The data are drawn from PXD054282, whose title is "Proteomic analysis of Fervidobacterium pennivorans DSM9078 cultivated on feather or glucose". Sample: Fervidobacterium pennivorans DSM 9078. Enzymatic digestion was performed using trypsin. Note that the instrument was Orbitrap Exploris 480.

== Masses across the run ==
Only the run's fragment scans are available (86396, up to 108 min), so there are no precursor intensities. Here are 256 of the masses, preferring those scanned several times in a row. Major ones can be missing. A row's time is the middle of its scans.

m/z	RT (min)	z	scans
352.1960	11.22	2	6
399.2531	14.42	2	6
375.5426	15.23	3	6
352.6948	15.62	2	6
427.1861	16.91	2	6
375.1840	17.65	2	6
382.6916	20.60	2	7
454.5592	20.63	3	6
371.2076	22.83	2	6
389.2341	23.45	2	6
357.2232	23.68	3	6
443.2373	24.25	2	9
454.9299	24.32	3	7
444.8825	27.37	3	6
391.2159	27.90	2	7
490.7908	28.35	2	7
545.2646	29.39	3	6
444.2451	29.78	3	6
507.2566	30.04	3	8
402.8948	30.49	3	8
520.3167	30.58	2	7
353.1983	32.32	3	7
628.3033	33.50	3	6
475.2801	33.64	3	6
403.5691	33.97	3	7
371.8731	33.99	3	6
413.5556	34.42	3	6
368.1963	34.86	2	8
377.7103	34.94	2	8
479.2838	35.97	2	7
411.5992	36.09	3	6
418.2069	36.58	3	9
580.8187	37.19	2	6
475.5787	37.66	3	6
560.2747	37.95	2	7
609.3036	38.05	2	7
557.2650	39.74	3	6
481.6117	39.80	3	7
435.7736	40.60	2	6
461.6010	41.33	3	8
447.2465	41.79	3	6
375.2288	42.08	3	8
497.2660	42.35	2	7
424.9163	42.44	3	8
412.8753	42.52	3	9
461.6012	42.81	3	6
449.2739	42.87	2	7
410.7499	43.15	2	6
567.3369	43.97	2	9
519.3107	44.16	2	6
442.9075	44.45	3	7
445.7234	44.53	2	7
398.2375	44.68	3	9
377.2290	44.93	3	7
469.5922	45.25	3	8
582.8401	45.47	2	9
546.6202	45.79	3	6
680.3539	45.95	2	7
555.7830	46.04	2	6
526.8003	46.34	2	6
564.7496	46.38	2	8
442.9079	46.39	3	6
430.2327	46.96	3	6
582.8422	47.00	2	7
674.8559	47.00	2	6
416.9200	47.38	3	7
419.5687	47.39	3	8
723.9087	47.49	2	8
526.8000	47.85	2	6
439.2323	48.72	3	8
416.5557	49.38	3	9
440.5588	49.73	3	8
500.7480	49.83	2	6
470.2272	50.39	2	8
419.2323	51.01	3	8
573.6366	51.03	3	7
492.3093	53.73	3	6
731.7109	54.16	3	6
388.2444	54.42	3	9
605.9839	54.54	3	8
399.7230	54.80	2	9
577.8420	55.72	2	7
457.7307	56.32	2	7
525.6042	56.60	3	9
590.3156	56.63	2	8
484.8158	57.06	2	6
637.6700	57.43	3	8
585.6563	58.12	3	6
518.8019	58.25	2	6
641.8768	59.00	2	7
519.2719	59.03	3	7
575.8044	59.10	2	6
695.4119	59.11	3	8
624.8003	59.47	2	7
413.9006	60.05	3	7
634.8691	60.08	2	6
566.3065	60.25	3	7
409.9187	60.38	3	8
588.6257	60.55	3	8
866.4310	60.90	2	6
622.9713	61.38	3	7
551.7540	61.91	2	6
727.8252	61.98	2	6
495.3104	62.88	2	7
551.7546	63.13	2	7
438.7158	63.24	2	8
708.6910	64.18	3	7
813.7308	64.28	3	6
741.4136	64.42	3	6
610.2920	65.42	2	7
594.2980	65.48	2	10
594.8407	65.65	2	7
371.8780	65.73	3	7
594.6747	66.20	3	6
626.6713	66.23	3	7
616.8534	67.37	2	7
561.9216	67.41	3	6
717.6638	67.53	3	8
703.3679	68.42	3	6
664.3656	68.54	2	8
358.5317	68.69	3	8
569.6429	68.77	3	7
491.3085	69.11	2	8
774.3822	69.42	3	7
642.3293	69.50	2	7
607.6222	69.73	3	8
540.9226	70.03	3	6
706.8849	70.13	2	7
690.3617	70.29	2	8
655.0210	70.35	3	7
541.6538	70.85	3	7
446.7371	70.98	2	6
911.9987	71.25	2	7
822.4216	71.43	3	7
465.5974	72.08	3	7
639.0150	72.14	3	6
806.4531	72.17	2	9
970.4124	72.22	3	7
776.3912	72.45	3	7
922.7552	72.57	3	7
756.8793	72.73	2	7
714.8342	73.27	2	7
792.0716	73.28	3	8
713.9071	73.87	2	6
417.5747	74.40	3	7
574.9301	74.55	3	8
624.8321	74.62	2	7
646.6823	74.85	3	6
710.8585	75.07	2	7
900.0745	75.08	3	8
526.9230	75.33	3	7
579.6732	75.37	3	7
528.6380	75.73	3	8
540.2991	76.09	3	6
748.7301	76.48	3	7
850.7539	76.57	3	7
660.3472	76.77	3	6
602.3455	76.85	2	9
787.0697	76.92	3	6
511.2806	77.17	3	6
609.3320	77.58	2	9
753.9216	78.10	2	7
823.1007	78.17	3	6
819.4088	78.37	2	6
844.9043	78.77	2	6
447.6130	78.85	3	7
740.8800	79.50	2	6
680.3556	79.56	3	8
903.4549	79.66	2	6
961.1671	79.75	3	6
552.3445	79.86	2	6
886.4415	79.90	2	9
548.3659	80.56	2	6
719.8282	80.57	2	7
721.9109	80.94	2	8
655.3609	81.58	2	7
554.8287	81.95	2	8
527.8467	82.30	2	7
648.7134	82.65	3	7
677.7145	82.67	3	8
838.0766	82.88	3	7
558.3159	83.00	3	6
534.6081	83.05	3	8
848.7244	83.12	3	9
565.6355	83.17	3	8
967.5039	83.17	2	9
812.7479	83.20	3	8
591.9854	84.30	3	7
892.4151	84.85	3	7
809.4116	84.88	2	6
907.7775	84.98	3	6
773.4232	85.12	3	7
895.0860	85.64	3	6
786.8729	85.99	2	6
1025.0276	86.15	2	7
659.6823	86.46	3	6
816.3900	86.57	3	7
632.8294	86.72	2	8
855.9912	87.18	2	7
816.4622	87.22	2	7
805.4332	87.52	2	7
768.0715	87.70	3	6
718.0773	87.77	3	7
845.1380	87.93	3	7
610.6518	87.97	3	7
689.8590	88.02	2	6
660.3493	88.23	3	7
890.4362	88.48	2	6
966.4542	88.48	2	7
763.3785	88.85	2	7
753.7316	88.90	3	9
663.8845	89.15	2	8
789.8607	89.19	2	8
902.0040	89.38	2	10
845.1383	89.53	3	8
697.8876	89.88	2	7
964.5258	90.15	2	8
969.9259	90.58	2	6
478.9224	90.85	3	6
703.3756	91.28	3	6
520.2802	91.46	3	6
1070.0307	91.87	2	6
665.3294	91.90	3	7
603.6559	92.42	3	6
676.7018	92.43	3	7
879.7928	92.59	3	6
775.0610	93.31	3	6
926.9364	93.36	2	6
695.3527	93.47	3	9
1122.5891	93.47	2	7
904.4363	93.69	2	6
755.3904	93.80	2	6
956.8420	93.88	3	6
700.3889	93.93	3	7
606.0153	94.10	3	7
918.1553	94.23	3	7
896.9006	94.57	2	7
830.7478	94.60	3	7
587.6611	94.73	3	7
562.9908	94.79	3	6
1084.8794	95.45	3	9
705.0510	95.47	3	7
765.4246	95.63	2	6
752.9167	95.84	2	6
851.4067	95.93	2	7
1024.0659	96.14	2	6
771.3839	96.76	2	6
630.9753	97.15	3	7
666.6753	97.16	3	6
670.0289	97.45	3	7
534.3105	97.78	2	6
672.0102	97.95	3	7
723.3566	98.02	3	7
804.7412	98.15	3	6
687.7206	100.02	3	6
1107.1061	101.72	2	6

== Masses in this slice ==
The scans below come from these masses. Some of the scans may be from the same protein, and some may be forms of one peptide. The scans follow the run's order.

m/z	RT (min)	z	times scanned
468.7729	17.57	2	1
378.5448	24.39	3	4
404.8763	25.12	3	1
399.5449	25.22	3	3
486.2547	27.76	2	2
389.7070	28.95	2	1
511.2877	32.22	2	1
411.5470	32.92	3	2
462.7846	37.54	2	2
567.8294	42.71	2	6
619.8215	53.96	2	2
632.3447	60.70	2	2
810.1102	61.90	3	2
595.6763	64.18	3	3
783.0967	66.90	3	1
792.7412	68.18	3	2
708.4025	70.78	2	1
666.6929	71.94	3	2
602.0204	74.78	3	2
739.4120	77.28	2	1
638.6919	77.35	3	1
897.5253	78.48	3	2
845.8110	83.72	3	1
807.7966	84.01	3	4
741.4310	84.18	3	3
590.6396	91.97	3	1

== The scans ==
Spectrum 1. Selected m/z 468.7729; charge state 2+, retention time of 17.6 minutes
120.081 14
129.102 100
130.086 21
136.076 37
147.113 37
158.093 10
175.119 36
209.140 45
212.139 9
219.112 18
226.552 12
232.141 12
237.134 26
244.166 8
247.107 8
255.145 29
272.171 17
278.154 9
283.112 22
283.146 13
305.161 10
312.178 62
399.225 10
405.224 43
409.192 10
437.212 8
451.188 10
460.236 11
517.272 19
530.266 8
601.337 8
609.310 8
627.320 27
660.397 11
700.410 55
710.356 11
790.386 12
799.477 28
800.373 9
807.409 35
Interpreted peaks:
* 158.093 = y1-NH3
* 175.119 = y1
* 209.140 = a2
* 237.134 = b2
* 601.337 = y5
* 700.410 = y6
* 799.477 = y7
First choice: HVVNAQLR, 99%
Protein: Large ribosomal subunit protein bL25 (rplY, H9UBV0)

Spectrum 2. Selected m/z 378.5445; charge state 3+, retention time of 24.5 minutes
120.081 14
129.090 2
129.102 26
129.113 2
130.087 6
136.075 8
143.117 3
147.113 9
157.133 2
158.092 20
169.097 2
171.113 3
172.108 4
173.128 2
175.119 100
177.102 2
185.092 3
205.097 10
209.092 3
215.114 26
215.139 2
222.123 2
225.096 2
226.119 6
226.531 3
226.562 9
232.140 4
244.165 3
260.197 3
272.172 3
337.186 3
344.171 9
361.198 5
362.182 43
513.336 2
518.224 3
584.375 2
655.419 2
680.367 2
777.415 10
Interpreted peaks: no assignments
First choice: none found

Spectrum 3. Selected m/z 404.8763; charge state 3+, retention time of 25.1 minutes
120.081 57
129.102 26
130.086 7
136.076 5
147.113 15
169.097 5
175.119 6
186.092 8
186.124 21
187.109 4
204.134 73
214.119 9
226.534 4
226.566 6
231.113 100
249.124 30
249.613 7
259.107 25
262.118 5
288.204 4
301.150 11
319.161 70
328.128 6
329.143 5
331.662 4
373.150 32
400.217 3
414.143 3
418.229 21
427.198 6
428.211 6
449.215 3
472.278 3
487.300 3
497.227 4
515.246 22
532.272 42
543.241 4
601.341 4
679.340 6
Interpreted peaks:
* 175.119 = y1
* 288.204 = y2
* 414.143 = b3
* 449.215 = b4-CH4SO
* 487.300 = y4
* 601.341 = y5
First choice: M[Oxidation]EHVVNAQLR, 90%
Protein: Large ribosomal subunit protein bL25 (rplY, H9UBV0)
Likely interfering peptide: EFNVDGK [z=2] - y1 147.113, y2 204.134, y3 319.161, y4 418.229, y5 532.272, y6 679.340

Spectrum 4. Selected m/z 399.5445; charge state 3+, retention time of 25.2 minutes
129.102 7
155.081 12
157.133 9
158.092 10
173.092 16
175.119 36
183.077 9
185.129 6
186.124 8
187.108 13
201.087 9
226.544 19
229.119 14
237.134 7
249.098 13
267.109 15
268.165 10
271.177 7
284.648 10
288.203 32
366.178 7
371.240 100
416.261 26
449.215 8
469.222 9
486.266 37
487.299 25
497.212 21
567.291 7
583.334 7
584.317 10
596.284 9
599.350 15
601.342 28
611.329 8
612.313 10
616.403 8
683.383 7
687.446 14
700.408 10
Compared with scan 3, this peptide measures about 16.00 Da lighter. The peaks in common include that scan's y1, y2, y4 and y5.
Interpreted peaks:
* 158.092 = y1-NH3
* 175.119 = y1
* 271.177 = y2-NH3
* 288.203 = y2
* 366.178 = EHV internal
* 416.261 = y3
* 469.222 = a4
* 487.299 = y4
* 497.212 = b4
* 584.317 = y5-NH3
* 596.284 = b5
* 601.342 = y5
* 683.383 = y6-NH3
* 700.408 = y6
First choice: MEHVVNAQLR, 99%
Protein: Large ribosomal subunit protein bL25 (rplY, H9UBV0)

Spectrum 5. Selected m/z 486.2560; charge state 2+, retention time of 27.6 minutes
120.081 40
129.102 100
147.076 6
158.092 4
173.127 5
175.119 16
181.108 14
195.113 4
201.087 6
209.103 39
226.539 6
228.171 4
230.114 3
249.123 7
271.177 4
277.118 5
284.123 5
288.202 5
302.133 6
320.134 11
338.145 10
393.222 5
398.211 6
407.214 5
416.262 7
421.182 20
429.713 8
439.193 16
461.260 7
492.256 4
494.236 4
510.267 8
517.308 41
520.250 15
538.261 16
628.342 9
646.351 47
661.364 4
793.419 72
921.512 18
Interpreted peaks: no assignments
First choice: none found

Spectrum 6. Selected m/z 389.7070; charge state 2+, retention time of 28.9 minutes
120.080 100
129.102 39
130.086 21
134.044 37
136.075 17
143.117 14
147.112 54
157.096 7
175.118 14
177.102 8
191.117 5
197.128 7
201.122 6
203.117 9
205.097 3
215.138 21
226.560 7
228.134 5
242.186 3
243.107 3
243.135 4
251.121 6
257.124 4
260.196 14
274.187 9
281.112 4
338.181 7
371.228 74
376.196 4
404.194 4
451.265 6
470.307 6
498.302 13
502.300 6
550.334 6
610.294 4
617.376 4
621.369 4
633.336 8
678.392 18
Interpreted peaks:
* 120.080 = imm F
* 134.044 = y1
* 242.186 = b2
* 257.124 = AGAG internal
* 281.112 = y2
* 470.307 = a6
* 498.302 = b6
First choice: KIAGAGFD, 35%
Protein: Lactate dehydrogenase-like oxidoreductase (Ferpe_0663, H9UB98), if the peptide is right

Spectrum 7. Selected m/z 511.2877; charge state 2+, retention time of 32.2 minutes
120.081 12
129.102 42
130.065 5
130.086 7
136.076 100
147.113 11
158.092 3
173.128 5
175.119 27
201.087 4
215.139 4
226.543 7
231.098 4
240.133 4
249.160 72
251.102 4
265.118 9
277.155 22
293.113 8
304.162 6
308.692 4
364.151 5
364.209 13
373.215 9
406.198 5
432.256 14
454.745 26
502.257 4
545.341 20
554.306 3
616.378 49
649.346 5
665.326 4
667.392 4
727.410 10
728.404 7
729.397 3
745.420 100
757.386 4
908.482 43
Interpreted peaks:
* 136.076 = imm Y
* 158.092 = y1-NH3
* 175.119 = y1
* 201.087 = EA internal
* 249.160 = a2
* 265.118 = YE-CO internal
* 277.155 = b2
* 293.113 = YE internal
* 304.162 = y2
* 308.692 = y5^2
* 364.151 = YEA internal
* 364.209 = y6-H2O^2
* 373.215 = y6^2
* 406.198 = b3
* 432.256 = y3
* 454.745 = y7^2
* 545.341 = y4
* 616.378 = y5
* 727.410 = y6-H2O
* 745.420 = y6
* 908.482 = y7
First choice: LYEALKER, 99%
Protein: Lactate dehydrogenase-like oxidoreductase (Ferpe_0663, H9UB98)

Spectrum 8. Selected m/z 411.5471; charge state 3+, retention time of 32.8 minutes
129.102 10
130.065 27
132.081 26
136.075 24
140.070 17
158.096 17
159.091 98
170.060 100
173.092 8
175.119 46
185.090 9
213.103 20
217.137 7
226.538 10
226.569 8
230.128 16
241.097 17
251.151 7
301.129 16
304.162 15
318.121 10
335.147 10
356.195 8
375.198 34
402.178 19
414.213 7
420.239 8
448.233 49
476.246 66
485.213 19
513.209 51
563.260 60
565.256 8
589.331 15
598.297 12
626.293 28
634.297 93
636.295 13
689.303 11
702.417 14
Interpreted peaks:
* 136.075 = imm Y
* 175.119 = y1
* 304.162 = y2
* 375.198 = y3
* 402.178 = TYH internal
* 414.213 = YHL internal
* 420.239 = y7^2
* 476.246 = y4
* 513.209 = b4-H2O
* 589.331 = y5
* 626.293 = b5-H2O
* 702.417 = y6
First choice: ETYHLITAER, 99%
Protein: Lactate dehydrogenase-like oxidoreductase (Ferpe_0663, H9UB98)

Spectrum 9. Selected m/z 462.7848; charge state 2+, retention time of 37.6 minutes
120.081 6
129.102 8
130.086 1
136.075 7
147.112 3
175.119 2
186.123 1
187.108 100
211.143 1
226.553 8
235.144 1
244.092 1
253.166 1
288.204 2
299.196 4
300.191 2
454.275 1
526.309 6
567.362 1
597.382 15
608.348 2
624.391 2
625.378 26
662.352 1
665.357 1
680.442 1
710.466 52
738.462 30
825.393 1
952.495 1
Interpreted peaks:
* 187.108 = y2
* 211.143 = IP internal
* 253.166 = b2-NH3
* 300.191 = y3
* 454.275 = precursor-NH3^2
* 526.309 = b5
* 597.382 = a6
* 608.348 = b6-NH3
* 625.378 = b6
* 710.466 = a7
* 738.462 = b7
First choice: LRAQGVIPA, 99%
Protein: Large ribosomal subunit protein bL25 (rplY, H9UBV0)

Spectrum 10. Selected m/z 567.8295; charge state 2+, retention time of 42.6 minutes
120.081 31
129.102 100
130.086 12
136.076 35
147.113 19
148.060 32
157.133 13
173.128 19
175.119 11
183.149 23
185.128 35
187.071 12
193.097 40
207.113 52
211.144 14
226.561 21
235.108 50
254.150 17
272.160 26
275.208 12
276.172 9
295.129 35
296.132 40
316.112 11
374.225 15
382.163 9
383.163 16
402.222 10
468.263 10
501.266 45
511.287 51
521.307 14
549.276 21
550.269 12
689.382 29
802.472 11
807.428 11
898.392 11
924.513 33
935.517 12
Interpreted peaks:
* 129.102 = y1-H2O
* 130.086 = y1-NH3
* 147.113 = y1
* 183.149 = a2
* 211.144 = b2
* 501.266 = y4
* 511.287 = y9^2
* 521.307 = PPNLV internal
* 924.513 = y8
First choice: IPPNLVPEQK, 90%
Protein: Lactate dehydrogenase-like oxidoreductase (Ferpe_0663, H9UB98)

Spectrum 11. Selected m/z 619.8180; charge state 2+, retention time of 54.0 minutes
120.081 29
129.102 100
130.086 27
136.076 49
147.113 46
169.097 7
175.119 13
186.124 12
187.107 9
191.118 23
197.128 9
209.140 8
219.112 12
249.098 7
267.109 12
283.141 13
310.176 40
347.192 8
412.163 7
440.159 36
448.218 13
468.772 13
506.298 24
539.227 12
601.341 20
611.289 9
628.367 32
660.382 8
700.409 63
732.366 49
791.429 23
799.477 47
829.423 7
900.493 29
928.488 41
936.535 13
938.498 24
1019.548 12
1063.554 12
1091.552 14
Relative to scan 4, the neutral mass is about 42.01 Da heavier. Shared peaks include scan 4's y1, y5 and y6. Shifted by that mass: scan 4's b4 to 539.227.
Interpreted peaks:
* 175.119 = y1
* 412.163 = a3
* 440.159 = b3
* 468.772 = y8^2
* 539.227 = b4
* 601.341 = y5
* 700.409 = y6
* 799.477 = y7
* 936.535 = y8
First choice: [Acetyl]-MEHVVNAQLR, 99%
Protein: Large ribosomal subunit protein bL25 (rplY, H9UBV0)

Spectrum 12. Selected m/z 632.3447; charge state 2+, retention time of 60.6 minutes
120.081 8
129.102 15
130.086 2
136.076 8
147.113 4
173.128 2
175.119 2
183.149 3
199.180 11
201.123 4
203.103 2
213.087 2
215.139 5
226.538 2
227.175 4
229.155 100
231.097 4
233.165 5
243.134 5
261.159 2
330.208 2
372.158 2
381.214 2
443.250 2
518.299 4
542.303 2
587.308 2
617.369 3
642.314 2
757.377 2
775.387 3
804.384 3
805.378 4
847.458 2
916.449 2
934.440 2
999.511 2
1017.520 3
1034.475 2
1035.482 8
Interpreted peaks:
* 120.081 = imm F
* 173.128 = VT-CO internal
* 201.123 = VT internal
* 203.103 = TE-CO internal
* 213.087 = TE-H2O internal
* 229.155 = y2
* 231.097 = TE internal
* 233.165 = a2
* 261.159 = b2
* 330.208 = y3
* 518.299 = b4
* 617.369 = b5
* 847.458 = b7
* 1017.520 = b9-H2O
First choice: LFKEVTESTPL, 99%
Protein: Large ribosomal subunit protein bL25 (rplY, H9UBV0)

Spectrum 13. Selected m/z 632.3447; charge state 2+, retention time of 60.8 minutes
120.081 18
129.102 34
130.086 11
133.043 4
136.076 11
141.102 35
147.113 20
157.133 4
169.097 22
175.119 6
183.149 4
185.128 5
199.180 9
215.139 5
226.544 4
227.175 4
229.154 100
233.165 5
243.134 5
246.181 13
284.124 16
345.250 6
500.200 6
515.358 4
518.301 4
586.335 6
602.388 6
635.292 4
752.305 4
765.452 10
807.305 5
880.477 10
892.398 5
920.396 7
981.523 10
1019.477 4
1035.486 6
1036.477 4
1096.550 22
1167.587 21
Interpreted peaks:
* 120.081 = imm F
* 229.154 = y2
* 233.165 = a2
* 518.301 = b4
First choice: LFKEVTESTPL, 45%
Protein: Large ribosomal subunit protein bL25 (rplY, H9UBV0), if the peptide is right

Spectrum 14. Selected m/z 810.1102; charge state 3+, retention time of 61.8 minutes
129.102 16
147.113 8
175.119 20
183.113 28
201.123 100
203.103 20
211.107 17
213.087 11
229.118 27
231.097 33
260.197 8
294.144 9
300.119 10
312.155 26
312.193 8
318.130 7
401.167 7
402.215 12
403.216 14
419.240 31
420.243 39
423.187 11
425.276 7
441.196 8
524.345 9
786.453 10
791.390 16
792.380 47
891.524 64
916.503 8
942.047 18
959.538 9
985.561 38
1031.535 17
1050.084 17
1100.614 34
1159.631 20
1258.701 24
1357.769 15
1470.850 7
Interpreted peaks:
* 129.102 = y1-H2O
* 147.113 = y1
* 201.123 = a2
* 203.103 = TE-CO internal
* 211.107 = b2-H2O
* 213.087 = TE-H2O internal
* 229.118 = b2
* 231.097 = TE internal
* 260.197 = y2
* 300.119 = TES-H2O internal
* 312.155 = b3-H2O
* 312.193 = TPL internal
* 318.130 = TES internal
* 425.276 = PLTL internal
* 441.196 = b4-H2O
* 524.345 = PLTLV internal
* 786.453 = y14^2
* 891.524 = y16^2
* 916.503 = y8
* 942.047 = y17^2
* 985.561 = y18^2
* 1031.535 = y9
* 1050.084 = y19^2
* 1100.614 = y20^2
* 1159.631 = y10
* 1258.701 = y11
* 1357.769 = y12
* 1470.850 = y13
First choice: EVTESTPLTLVVKDENGKEVLK, 99%
Protein: Large ribosomal subunit protein bL25 (rplY, H9UBV0)

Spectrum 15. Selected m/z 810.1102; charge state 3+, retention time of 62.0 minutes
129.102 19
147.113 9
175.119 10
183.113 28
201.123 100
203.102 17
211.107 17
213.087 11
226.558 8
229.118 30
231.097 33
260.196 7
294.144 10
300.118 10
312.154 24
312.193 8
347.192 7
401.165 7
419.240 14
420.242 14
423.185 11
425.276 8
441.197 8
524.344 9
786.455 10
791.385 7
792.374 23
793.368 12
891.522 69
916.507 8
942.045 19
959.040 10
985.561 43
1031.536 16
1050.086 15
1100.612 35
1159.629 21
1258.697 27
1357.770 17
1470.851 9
Same precursor as scan 14 and at about the same time. The peaks in common include that scan's y12, y13, y14^2, y16^2, y17^2, y18^2, y19^2 and y20^2.
Interpreted peaks:
* 129.102 = y1-H2O
* 147.113 = y1
* 201.123 = a2
* 203.102 = TE-CO internal
* 211.107 = b2-H2O
* 213.087 = TE-H2O internal
* 229.118 = b2
* 231.097 = TE internal
* 260.196 = y2
* 312.154 = b3-H2O
* 312.193 = TPL internal
* 425.276 = PLTL internal
* 441.197 = b4-H2O
* 524.344 = PLTLV internal
* 786.455 = y14^2
* 891.522 = y16^2
* 916.507 = y8
* 942.045 = y17^2
* 985.561 = y18^2
* 1031.536 = y9
* 1050.086 = y19^2
* 1100.612 = y20^2
* 1159.629 = y10
* 1258.697 = y11
* 1357.770 = y12
* 1470.851 = y13
First choice: EVTESTPLTLVVKDENGKEVLK, 99%
Protein: Large ribosomal subunit protein bL25 (rplY, H9UBV0)

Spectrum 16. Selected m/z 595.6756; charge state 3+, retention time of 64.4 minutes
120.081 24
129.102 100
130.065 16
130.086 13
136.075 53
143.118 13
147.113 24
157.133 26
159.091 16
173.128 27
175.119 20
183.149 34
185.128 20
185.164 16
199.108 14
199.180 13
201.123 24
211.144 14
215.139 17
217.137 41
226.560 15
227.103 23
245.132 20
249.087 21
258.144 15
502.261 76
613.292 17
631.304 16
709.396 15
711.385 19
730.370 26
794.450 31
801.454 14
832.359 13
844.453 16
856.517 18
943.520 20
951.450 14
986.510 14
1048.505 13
Interpreted peaks:
* 129.102 = y1-H2O
* 130.086 = y1-NH3
* 136.075 = imm Y
* 147.113 = y1
* 157.133 = a2
* 185.128 = b2
* 258.144 = y2-H2O
* 502.261 = b5
* 856.517 = y8
First choice: IAYGPGLEKPVSLALEK, 70%
Protein: Large ribosomal subunit protein bL25 (rplY, H9UBV0), if the peptide is right

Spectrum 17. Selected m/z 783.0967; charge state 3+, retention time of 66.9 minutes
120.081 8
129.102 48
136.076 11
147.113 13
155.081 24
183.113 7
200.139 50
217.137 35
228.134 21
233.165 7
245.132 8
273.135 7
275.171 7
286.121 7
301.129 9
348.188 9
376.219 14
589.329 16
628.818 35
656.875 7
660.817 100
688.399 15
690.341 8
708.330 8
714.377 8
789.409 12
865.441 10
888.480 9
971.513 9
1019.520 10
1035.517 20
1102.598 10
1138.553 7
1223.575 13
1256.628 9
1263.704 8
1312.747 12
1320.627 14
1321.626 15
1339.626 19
Interpreted peaks:
* 120.081 = imm F
* 129.102 = y1-H2O
* 147.113 = y1
* 233.165 = a2
* 656.875 = y12^2
* 690.341 = y6
* 789.409 = y7
* 888.480 = y8
* 971.513 = y18-NH3^2
* 1102.598 = y10
* 1312.747 = y12
First choice: LFKEVTESTPLTLVVKDENGK, 90%
Protein: Large ribosomal subunit protein bL25 (rplY, H9UBV0)
Likely interfering peptide: MIPGM[Oxidation]GGAMDLVTGAK [z=2] - b2 245.132, y3 275.171, y4 376.219, y11 1019.520, y13 1223.575, y14 1320.627

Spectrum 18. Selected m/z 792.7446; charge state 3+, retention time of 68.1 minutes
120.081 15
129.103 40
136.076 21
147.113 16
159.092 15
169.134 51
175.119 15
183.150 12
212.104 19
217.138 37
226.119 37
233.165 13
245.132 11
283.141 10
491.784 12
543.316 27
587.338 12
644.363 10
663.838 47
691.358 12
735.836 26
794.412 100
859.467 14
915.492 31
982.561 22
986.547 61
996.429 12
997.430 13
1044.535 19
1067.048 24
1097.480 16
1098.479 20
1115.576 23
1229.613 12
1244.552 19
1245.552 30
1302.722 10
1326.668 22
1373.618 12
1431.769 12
Interpreted peaks:
* 120.081 = imm F
* 129.103 = y1-H2O
* 136.076 = imm Y
* 147.113 = y1
* 491.784 = y9^2
* 543.316 = y5
* 644.363 = y6
* 859.467 = b9
* 982.561 = y9
First choice: KIAGAGFDVYENEPQLTPGLEK, 60%
Protein: Lactate dehydrogenase-like oxidoreductase (Ferpe_0663, H9UB98), if the peptide is right
Likely interfering peptide: LMGPDSTMIESTKPVVSVC[Carbamidomethyl]AVR [z=3] - y1 175.119, b2 245.132, y6 691.358, y9 986.547, y12 1302.722, y13 1431.769

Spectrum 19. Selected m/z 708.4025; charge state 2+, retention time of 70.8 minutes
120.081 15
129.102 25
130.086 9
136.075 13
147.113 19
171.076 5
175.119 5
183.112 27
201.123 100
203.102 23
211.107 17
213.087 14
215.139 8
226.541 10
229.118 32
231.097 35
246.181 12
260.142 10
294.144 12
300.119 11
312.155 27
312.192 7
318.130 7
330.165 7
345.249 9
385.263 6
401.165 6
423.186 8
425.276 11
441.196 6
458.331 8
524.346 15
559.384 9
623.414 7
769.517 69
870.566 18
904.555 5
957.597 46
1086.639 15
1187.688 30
Compared with scan 14, this peptide measures about 1012.52 Da lighter. Recurring here: scan 14's b2 and y1. Shifted by that mass, divided by the ion's charge: that scan's y11 to 246.181 (y2 here), y12 to 345.249 (y3 here), y13 to 458.331 (y4 here), y16^2 to 385.263 (y7^2 here).
Interpreted peaks:
* 129.102 = y1-H2O
* 130.086 = y1-NH3
* 147.113 = y1
* 201.123 = a2
* 203.102 = TE-CO internal
* 211.107 = b2-H2O
* 213.087 = TE-H2O internal
* 215.139 = LT internal
* 229.118 = b2
* 231.097 = TE internal
* 246.181 = y2
* 300.119 = TES-H2O internal
* 312.155 = b3-H2O
* 312.192 = TPL internal
* 318.130 = TES internal
* 330.165 = b3
* 345.249 = y3
* 385.263 = y7^2
* 425.276 = PLTL internal
* 441.196 = b4-H2O
* 458.331 = y4
* 524.346 = PLTLV internal
* 559.384 = y5
* 623.414 = PLTLVV internal
* 769.517 = y7
* 870.566 = y8
* 957.597 = y9
* 1086.639 = y10
* 1187.688 = y11
First choice: EVTESTPLTLVVK, 99%
Protein: Large ribosomal subunit protein bL25 (rplY, H9UBV0)

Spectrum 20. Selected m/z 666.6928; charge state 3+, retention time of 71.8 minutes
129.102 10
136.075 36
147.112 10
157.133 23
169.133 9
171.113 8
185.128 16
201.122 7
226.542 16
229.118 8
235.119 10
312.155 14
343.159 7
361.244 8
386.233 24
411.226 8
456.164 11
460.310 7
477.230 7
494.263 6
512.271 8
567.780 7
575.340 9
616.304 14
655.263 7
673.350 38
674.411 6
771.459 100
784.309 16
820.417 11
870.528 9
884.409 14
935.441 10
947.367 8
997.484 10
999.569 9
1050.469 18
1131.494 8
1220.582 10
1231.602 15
Interpreted peaks:
* 136.075 = imm Y
* 201.122 = a2
* 229.118 = b2
* 343.159 = b3
* 567.780 = y10^2
* 616.304 = y11^2
* 884.409 = y8
* 997.484 = y9
* 1231.602 = y11
First choice: LDNVVLLPHIGSATYETR, 90%
Protein: Lactate dehydrogenase-like oxidoreductase (Ferpe_0663, H9UB98)
Likely interfering peptide: LGLDDFPVSGDAK [z=2] - y1 147.112, b2 171.113, y5 477.230, y7 673.350, y8 820.417, y9 935.441, y10 1050.469, y12 1220.582

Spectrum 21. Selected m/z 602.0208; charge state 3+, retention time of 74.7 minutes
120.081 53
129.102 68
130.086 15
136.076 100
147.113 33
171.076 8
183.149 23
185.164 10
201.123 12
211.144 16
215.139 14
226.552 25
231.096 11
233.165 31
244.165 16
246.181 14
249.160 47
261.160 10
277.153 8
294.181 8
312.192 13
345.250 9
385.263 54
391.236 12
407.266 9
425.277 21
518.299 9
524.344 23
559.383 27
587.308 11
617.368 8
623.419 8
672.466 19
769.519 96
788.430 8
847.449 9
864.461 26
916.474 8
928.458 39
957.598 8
Compared with scan 19, this peptide measures about 388.25 Da heavier. Recurring here: scan 19's y1, y2, y3, y5, y7, y7^2 and y9. Shifted by that mass: that scan's b2 to 617.368 (b5 here).
Interpreted peaks:
* 120.081 = imm F
* 129.102 = y1-H2O
* 130.086 = y1-NH3
* 147.113 = y1
* 183.149 = PL-CO internal
* 201.123 = VT internal
* 211.144 = PL internal
* 215.139 = LT internal
* 231.096 = TE internal
* 233.165 = a2
* 246.181 = y2
* 261.160 = b2
* 294.181 = TPL-H2O internal
* 312.192 = TPL internal
* 345.250 = y3
* 385.263 = y7^2
* 425.277 = PLTL internal
* 518.299 = b4
* 524.344 = PLTLV internal
* 559.383 = y5
* 617.368 = b5
* 672.466 = y6
* 769.519 = y7
* 847.449 = b7
* 916.474 = b8-H2O
* 957.598 = y9
First choice: LFKEVTESTPLTLVVK, 99%
Protein: Large ribosomal subunit protein bL25 (rplY, H9UBV0)

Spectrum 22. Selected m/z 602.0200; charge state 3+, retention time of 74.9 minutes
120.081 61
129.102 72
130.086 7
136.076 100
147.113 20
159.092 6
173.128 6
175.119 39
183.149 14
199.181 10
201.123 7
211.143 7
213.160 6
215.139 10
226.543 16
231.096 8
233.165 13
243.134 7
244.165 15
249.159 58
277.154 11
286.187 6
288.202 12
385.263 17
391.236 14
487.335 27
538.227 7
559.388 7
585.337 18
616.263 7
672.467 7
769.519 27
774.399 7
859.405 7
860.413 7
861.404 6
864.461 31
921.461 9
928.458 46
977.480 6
Same precursor as scan 21 and at about the same time. The peaks in common include that scan's y1, y5, y6, y7 and y7^2.
Interpreted peaks:
* 120.081 = imm F
* 129.102 = y1-H2O
* 130.086 = y1-NH3
* 147.113 = y1
* 173.128 = y3^2
* 233.165 = a2
* 385.263 = y7^2
* 559.388 = y5
* 585.337 = y11-H2O^2
* 672.467 = y6
* 769.519 = y7
First choice: LFKEVTESTPLTLVVK, 90%
Protein: Large ribosomal subunit protein bL25 (rplY, H9UBV0)

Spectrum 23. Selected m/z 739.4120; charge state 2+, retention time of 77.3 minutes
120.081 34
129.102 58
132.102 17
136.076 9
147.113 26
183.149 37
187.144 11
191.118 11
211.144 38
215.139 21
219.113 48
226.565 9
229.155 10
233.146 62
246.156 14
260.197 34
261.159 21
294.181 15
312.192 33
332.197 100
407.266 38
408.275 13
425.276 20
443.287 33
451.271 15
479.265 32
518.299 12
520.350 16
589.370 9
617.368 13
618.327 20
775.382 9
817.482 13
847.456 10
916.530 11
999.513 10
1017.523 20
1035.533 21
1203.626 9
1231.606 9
Relative to scan 12, this peptide measures about 214.13 Da heavier. Shared peaks include that scan's b2, b4, b5 and b7. Moved by the same mass: that scan's y2 to 443.287 (y4 here).
Interpreted peaks:
* 120.081 = imm F
* 132.102 = y1
* 215.139 = y2-H2O
* 233.146 = y2
* 261.159 = b2
* 294.181 = TPL-H2O internal
* 312.192 = TPL internal
* 425.276 = y4-H2O
* 443.287 = y4
* 518.299 = b4
* 589.370 = a5
* 617.368 = b5
* 847.456 = b7
* 1017.523 = b9-H2O
* 1035.533 = b9
First choice: LFKEVTESTPLTL, 99%
Protein: Large ribosomal subunit protein bL25 (rplY, H9UBV0)

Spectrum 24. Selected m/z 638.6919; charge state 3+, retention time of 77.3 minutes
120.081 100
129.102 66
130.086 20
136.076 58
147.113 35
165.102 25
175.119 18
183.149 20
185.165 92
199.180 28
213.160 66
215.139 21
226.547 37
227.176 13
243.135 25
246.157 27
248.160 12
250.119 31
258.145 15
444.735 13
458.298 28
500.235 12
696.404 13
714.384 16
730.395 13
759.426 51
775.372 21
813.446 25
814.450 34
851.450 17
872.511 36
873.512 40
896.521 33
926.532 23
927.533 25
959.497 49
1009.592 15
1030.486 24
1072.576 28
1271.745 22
Interpreted peaks:
* 129.102 = y1-H2O
* 130.086 = y1-NH3
* 136.076 = imm Y
* 147.113 = y1
* 185.165 = a2
* 213.160 = b2
* 248.160 = y2
* 458.298 = y4
* 696.404 = y6
* 730.395 = y13^2
* 851.450 = y15^2
* 896.521 = y8
First choice: VLIETADYISIHTPLTK, 99%
Protein: Lactate dehydrogenase-like oxidoreductase (Ferpe_0663, H9UB98)

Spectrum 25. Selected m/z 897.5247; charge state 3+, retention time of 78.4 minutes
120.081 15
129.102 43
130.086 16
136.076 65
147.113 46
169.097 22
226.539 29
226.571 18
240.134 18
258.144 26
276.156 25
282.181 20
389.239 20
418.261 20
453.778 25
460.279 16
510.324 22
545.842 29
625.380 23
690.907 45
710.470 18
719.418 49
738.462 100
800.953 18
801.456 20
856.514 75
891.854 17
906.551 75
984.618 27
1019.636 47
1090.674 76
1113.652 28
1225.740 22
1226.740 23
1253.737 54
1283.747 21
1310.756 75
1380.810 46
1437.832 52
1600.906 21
Interpreted peaks:
* 129.102 = y1-H2O
* 130.086 = y1-NH3
* 136.076 = imm Y
* 147.113 = y1
* 169.097 = PA internal
* 258.144 = y2-H2O
* 276.156 = y2
* 282.181 = IPA internal
* 389.239 = y3
* 418.261 = b8^2
* 453.778 = b9^2
* 460.279 = y4
* 510.324 = b10^2
* 545.842 = b11^2
* 625.380 = b6
* 690.907 = y13^2
* 710.470 = a7
* 719.418 = y14^2
* 738.462 = b7
* 800.953 = y15^2
* 801.456 = y15^2 iso1
* 856.514 = y8
* 891.854 = precursor-NH3^3
* 906.551 = b9
* 984.618 = y9
* 1019.636 = b10
* 1090.674 = b11
* 1113.652 = y10
* 1225.740 = a12
* 1226.740 = y11
* 1253.737 = b12
* 1283.747 = y12
* 1310.756 = b13
* 1380.810 = y13
* 1437.832 = y14
* 1600.906 = y15
First choice: LRAQGVIPAIAYGPGLEKPVSLALEK, 99%
Protein: Large ribosomal subunit protein bL25 (rplY, H9UBV0)

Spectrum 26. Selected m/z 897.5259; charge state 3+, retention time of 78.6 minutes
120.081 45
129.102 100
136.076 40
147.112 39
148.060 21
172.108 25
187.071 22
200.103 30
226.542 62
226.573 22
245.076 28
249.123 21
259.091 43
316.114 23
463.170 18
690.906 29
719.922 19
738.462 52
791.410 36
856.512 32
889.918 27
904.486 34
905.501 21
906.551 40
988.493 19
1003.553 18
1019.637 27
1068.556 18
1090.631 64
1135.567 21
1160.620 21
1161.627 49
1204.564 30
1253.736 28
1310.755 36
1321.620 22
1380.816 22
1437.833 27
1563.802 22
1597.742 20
Same precursor as scan 25 and at about the same time. The peaks in common include scan 25's b10, b12, b13, y1, y8, y13, y13^2 and y14.
Interpreted peaks:
* 129.102 = y1-H2O
* 136.076 = imm Y
* 147.112 = y1
* 690.906 = y13^2
* 738.462 = b7
* 856.512 = y8
* 906.551 = b9
* 1019.637 = b10
* 1253.736 = b12
* 1310.755 = b13
* 1380.816 = y13
* 1437.833 = y14
First choice: LRAQGVIPAIAYGPGLEKPVSLALEK, 90%
Protein: Large ribosomal subunit protein bL25 (rplY, H9UBV0)

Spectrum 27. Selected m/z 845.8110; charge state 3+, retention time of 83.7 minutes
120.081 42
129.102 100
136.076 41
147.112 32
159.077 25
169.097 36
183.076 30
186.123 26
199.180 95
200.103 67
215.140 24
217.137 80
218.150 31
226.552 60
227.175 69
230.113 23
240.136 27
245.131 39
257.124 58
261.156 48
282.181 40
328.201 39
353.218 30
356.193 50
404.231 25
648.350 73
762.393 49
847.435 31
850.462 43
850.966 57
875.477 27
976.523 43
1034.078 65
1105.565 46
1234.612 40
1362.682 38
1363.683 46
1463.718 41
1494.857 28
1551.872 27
Interpreted peaks:
* 136.076 = imm Y
* 183.076 = b2-NH3
* 200.103 = b2
* 257.124 = b3
* 261.156 = y2
* 282.181 = IPA internal
* 353.218 = PAIA internal
* 356.193 = b4
* 1034.078 = y20^2
* 1494.857 = y14
* 1551.872 = y15
First choice: AQGVIPAIAYGPGLEKPVSLALEKN, 90%
Protein: Large ribosomal subunit protein bL25 (rplY, H9UBV0)

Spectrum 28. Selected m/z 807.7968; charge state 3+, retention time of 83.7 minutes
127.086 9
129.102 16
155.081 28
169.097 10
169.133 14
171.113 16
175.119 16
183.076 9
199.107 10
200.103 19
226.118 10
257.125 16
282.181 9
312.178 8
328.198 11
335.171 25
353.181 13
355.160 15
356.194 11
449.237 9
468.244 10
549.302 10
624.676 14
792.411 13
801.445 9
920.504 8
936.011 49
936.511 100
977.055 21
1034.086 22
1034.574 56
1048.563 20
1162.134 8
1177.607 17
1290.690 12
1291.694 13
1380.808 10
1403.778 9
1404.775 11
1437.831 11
Compared with scan 27, this peptide measures about 114.04 Da lighter. The peaks in common include scan 27's b2, b3 and b4. Moved by the same mass, divided by the ion's charge: scan 27's y14 to 1380.808 (y13 here), y15 to 1437.831 (y14 here), y20^2 to 977.055 (y19^2 here).
Interpreted peaks:
* 129.102 = y1-H2O
* 183.076 = b2-NH3
* 200.103 = b2
* 257.125 = b3
* 328.198 = a4
* 356.194 = b4
* 549.302 = b6-NH3
* 977.055 = y19^2
* 1291.694 = b14-NH3
* 1380.808 = y13
* 1437.831 = y14
First choice: AQGVIPAIAYGPGLEKPVSLALEK, 90%
Protein: Large ribosomal subunit protein bL25 (rplY, H9UBV0)

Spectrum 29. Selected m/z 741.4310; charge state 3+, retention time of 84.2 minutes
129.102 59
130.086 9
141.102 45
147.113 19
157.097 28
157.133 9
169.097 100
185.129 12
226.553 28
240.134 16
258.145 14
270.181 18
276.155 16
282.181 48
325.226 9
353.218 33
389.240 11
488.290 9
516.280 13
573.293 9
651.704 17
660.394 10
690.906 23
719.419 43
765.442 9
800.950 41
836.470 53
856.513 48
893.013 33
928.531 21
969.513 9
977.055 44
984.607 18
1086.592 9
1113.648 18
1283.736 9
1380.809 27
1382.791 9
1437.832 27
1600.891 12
Relative to scan 28, the neutral mass is about 199.10 Da lighter. The peaks in common include that scan's y13, y14 and y19^2. Shifted by that mass: that scan's b4 to 157.097 (b2 here).
Interpreted peaks:
* 129.102 = a2
* 130.086 = y1-NH3
* 141.102 = PA-CO internal
* 147.113 = y1
* 157.097 = b2
* 157.133 = AI-CO internal
* 169.097 = PA internal
* 185.129 = AI internal
* 258.145 = y2-H2O
* 270.181 = b3
* 276.155 = y2
* 282.181 = IPA internal
* 325.226 = KPV internal
* 353.218 = PAIA internal
* 389.240 = y3
* 516.280 = PAIAY internal
* 651.704 = y19^3
* 660.394 = y6
* 690.906 = y13^2
* 719.419 = y14^2
* 800.950 = y15^2
* 836.470 = y16^2
* 856.513 = y8
* 893.013 = y17^2
* 928.531 = y18^2
* 977.055 = y19^2
* 984.607 = y9
* 1113.648 = y10
* 1380.809 = y13
* 1437.832 = y14
* 1600.891 = y15
First choice: GVIPAIAYGPGLEKPVSLALEK, 99%
Protein: Large ribosomal subunit protein bL25 (rplY, H9UBV0)

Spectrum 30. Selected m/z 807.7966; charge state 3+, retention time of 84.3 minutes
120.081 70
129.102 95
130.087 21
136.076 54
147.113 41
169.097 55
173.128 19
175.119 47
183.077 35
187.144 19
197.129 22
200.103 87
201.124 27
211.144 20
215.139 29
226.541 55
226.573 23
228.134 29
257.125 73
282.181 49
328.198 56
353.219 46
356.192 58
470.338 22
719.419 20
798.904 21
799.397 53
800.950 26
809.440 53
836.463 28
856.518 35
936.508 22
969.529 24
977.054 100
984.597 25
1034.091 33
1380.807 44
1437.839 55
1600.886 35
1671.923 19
The same precursor as scan 28. Recurring here: scan 28's b2, b3, b4, y13, y14 and y19^2.
Interpreted peaks:
* 129.102 = y1-H2O
* 130.087 = y1-NH3
* 136.076 = imm Y
* 147.113 = y1
* 169.097 = PA internal
* 173.128 = SL-CO internal
* 183.077 = b2-NH3
* 197.129 = PV internal
* 200.103 = b2
* 201.124 = SL internal
* 211.144 = IP internal
* 257.125 = b3
* 282.181 = IPA internal
* 328.198 = a4
* 353.219 = PAIA internal
* 356.192 = b4
* 719.419 = y14^2
* 800.950 = y15^2
* 836.463 = y16^2
* 856.518 = y8
* 977.054 = y19^2
* 984.597 = y9
* 1380.807 = y13
* 1437.839 = y14
* 1600.886 = y15
* 1671.923 = y16
First choice: AQGVIPAIAYGPGLEKPVSLALEK, 90%
Protein: Large ribosomal subunit protein bL25 (rplY, H9UBV0)

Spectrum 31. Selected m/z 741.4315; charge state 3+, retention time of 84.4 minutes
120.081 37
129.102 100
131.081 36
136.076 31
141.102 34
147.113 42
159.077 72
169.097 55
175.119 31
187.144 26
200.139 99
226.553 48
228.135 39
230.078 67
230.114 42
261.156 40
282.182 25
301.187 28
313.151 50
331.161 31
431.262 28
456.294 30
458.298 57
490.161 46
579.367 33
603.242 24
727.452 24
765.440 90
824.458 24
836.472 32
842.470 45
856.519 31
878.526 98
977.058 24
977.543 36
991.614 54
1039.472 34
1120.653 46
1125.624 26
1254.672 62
Same precursor as scan 29 and at about the same time. Shared peaks include scan 29's y1, y8, y16^2 and y19^2.
Interpreted peaks:
* 129.102 = a2
* 136.076 = imm Y
* 147.113 = y1
* 836.472 = y16^2
* 842.470 = b9
* 856.519 = y8
* 977.058 = y19^2
First choice: GVIPAIAYGPGLEKPVSLALEK, 60%
Protein: Large ribosomal subunit protein bL25 (rplY, H9UBV0), if the peptide is right

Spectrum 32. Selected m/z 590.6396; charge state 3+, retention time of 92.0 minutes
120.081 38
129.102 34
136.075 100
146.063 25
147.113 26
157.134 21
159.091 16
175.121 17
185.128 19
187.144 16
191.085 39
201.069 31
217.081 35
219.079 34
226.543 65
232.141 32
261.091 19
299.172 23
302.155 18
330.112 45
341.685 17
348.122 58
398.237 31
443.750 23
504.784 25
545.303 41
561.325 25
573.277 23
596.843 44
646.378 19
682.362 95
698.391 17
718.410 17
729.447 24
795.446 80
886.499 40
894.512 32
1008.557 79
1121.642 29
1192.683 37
Interpreted peaks:
* 157.134 = AI-CO internal
* 175.121 = y1
* 185.128 = AI internal
* 191.085 = a2
* 201.069 = b2-H2O
* 217.081 = SE internal
* 219.079 = b2
* 232.141 = y2
* 261.091 = EM internal
* 299.172 = AIN internal
* 302.155 = MVA internal
* 330.112 = b3-H2O
* 341.685 = y6^2
* 348.122 = b3
* 398.237 = VAIN internal
* 504.784 = y9^2
* 545.303 = y5
* 561.325 = y10^2
* 596.843 = y11^2
* 646.378 = y12^2
* 682.362 = y6
* 795.446 = y7
* 894.512 = y8
* 1008.557 = y9
* 1121.642 = y10
* 1192.683 = y11
First choice: MSEMVAINVIHALEGR, 99%
Protein: Lactate dehydrogenase-like oxidoreductase (Ferpe_0663, H9UB98)

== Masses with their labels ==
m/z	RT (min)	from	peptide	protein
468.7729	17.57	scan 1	HVVNAQLR	rplY
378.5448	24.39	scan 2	no label	-
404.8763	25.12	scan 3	M[Oxidation]EHVVNAQLR	rplY
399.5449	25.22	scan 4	MEHVVNAQLR	rplY
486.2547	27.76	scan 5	no label	-
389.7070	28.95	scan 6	KIAGAGFD (only a guess)	Lactate dehydrogenase-like oxidoreductase (H9UB98), if the peptide is right
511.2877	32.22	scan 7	LYEALKER	Lactate dehydrogenase-like oxidoreductase (H9UB98)
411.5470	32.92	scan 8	ETYHLITAER	Lactate dehydrogenase-like oxidoreductase (H9UB98)
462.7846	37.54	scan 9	LRAQGVIPA	rplY
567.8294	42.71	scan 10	IPPNLVPEQK	Lactate dehydrogenase-like oxidoreductase (H9UB98)
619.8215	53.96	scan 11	[Acetyl]-MEHVVNAQLR	rplY
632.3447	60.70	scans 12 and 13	LFKEVTESTPL	rplY
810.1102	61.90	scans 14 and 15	EVTESTPLTLVVKDENGKEVLK	rplY
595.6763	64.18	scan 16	IAYGPGLEKPVSLALEK (uncertain)	rplY, if the peptide is right
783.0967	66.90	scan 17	LFKEVTESTPLTLVVKDENGK	rplY
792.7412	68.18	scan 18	KIAGAGFDVYENEPQLTPGLEK (uncertain)	Lactate dehydrogenase-like oxidoreductase (H9UB98), if the peptide is right
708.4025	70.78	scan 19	EVTESTPLTLVVK	rplY
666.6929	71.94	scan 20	LDNVVLLPHIGSATYETR	Lactate dehydrogenase-like oxidoreductase (H9UB98)
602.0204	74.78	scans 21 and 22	LFKEVTESTPLTLVVK	rplY
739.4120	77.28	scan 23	LFKEVTESTPLTL	rplY
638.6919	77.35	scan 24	VLIETADYISIHTPLTK	Lactate dehydrogenase-like oxidoreductase (H9UB98)
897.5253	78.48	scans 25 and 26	LRAQGVIPAIAYGPGLEKPVSLALEK	rplY
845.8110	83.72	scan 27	AQGVIPAIAYGPGLEKPVSLALEKN	rplY
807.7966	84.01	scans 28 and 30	AQGVIPAIAYGPGLEKPVSLALEK	rplY
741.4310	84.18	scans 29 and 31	GVIPAIAYGPGLEKPVSLALEK	rplY
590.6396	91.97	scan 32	MSEMVAINVIHALEGR	Lactate dehydrogenase-like oxidoreductase (H9UB98)

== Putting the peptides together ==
- Scans 1, 3, 4, 9, 11, 12, 14, 15, 17, 19, 21, 22, 23, 25, 26, 27, 28, 29 and 30: 13 peptides of Large ribosomal subunit protein bL25 (rplY, H9UBV0). These scans cover residues 1-10, 22-48 and 53-77 of its 219 residues. Scans 13, 16 and 31 may belong here too.
- Scans 7, 8, 10, 20, 24 and 32: 6 peptides of Lactate dehydrogenase-like oxidoreductase (Ferpe_0663, H9UB98). These scans cover residues 200-226, 250-257, 280-297 and 300-325 of its 331 residues. Scans 6 and 18 may belong here too.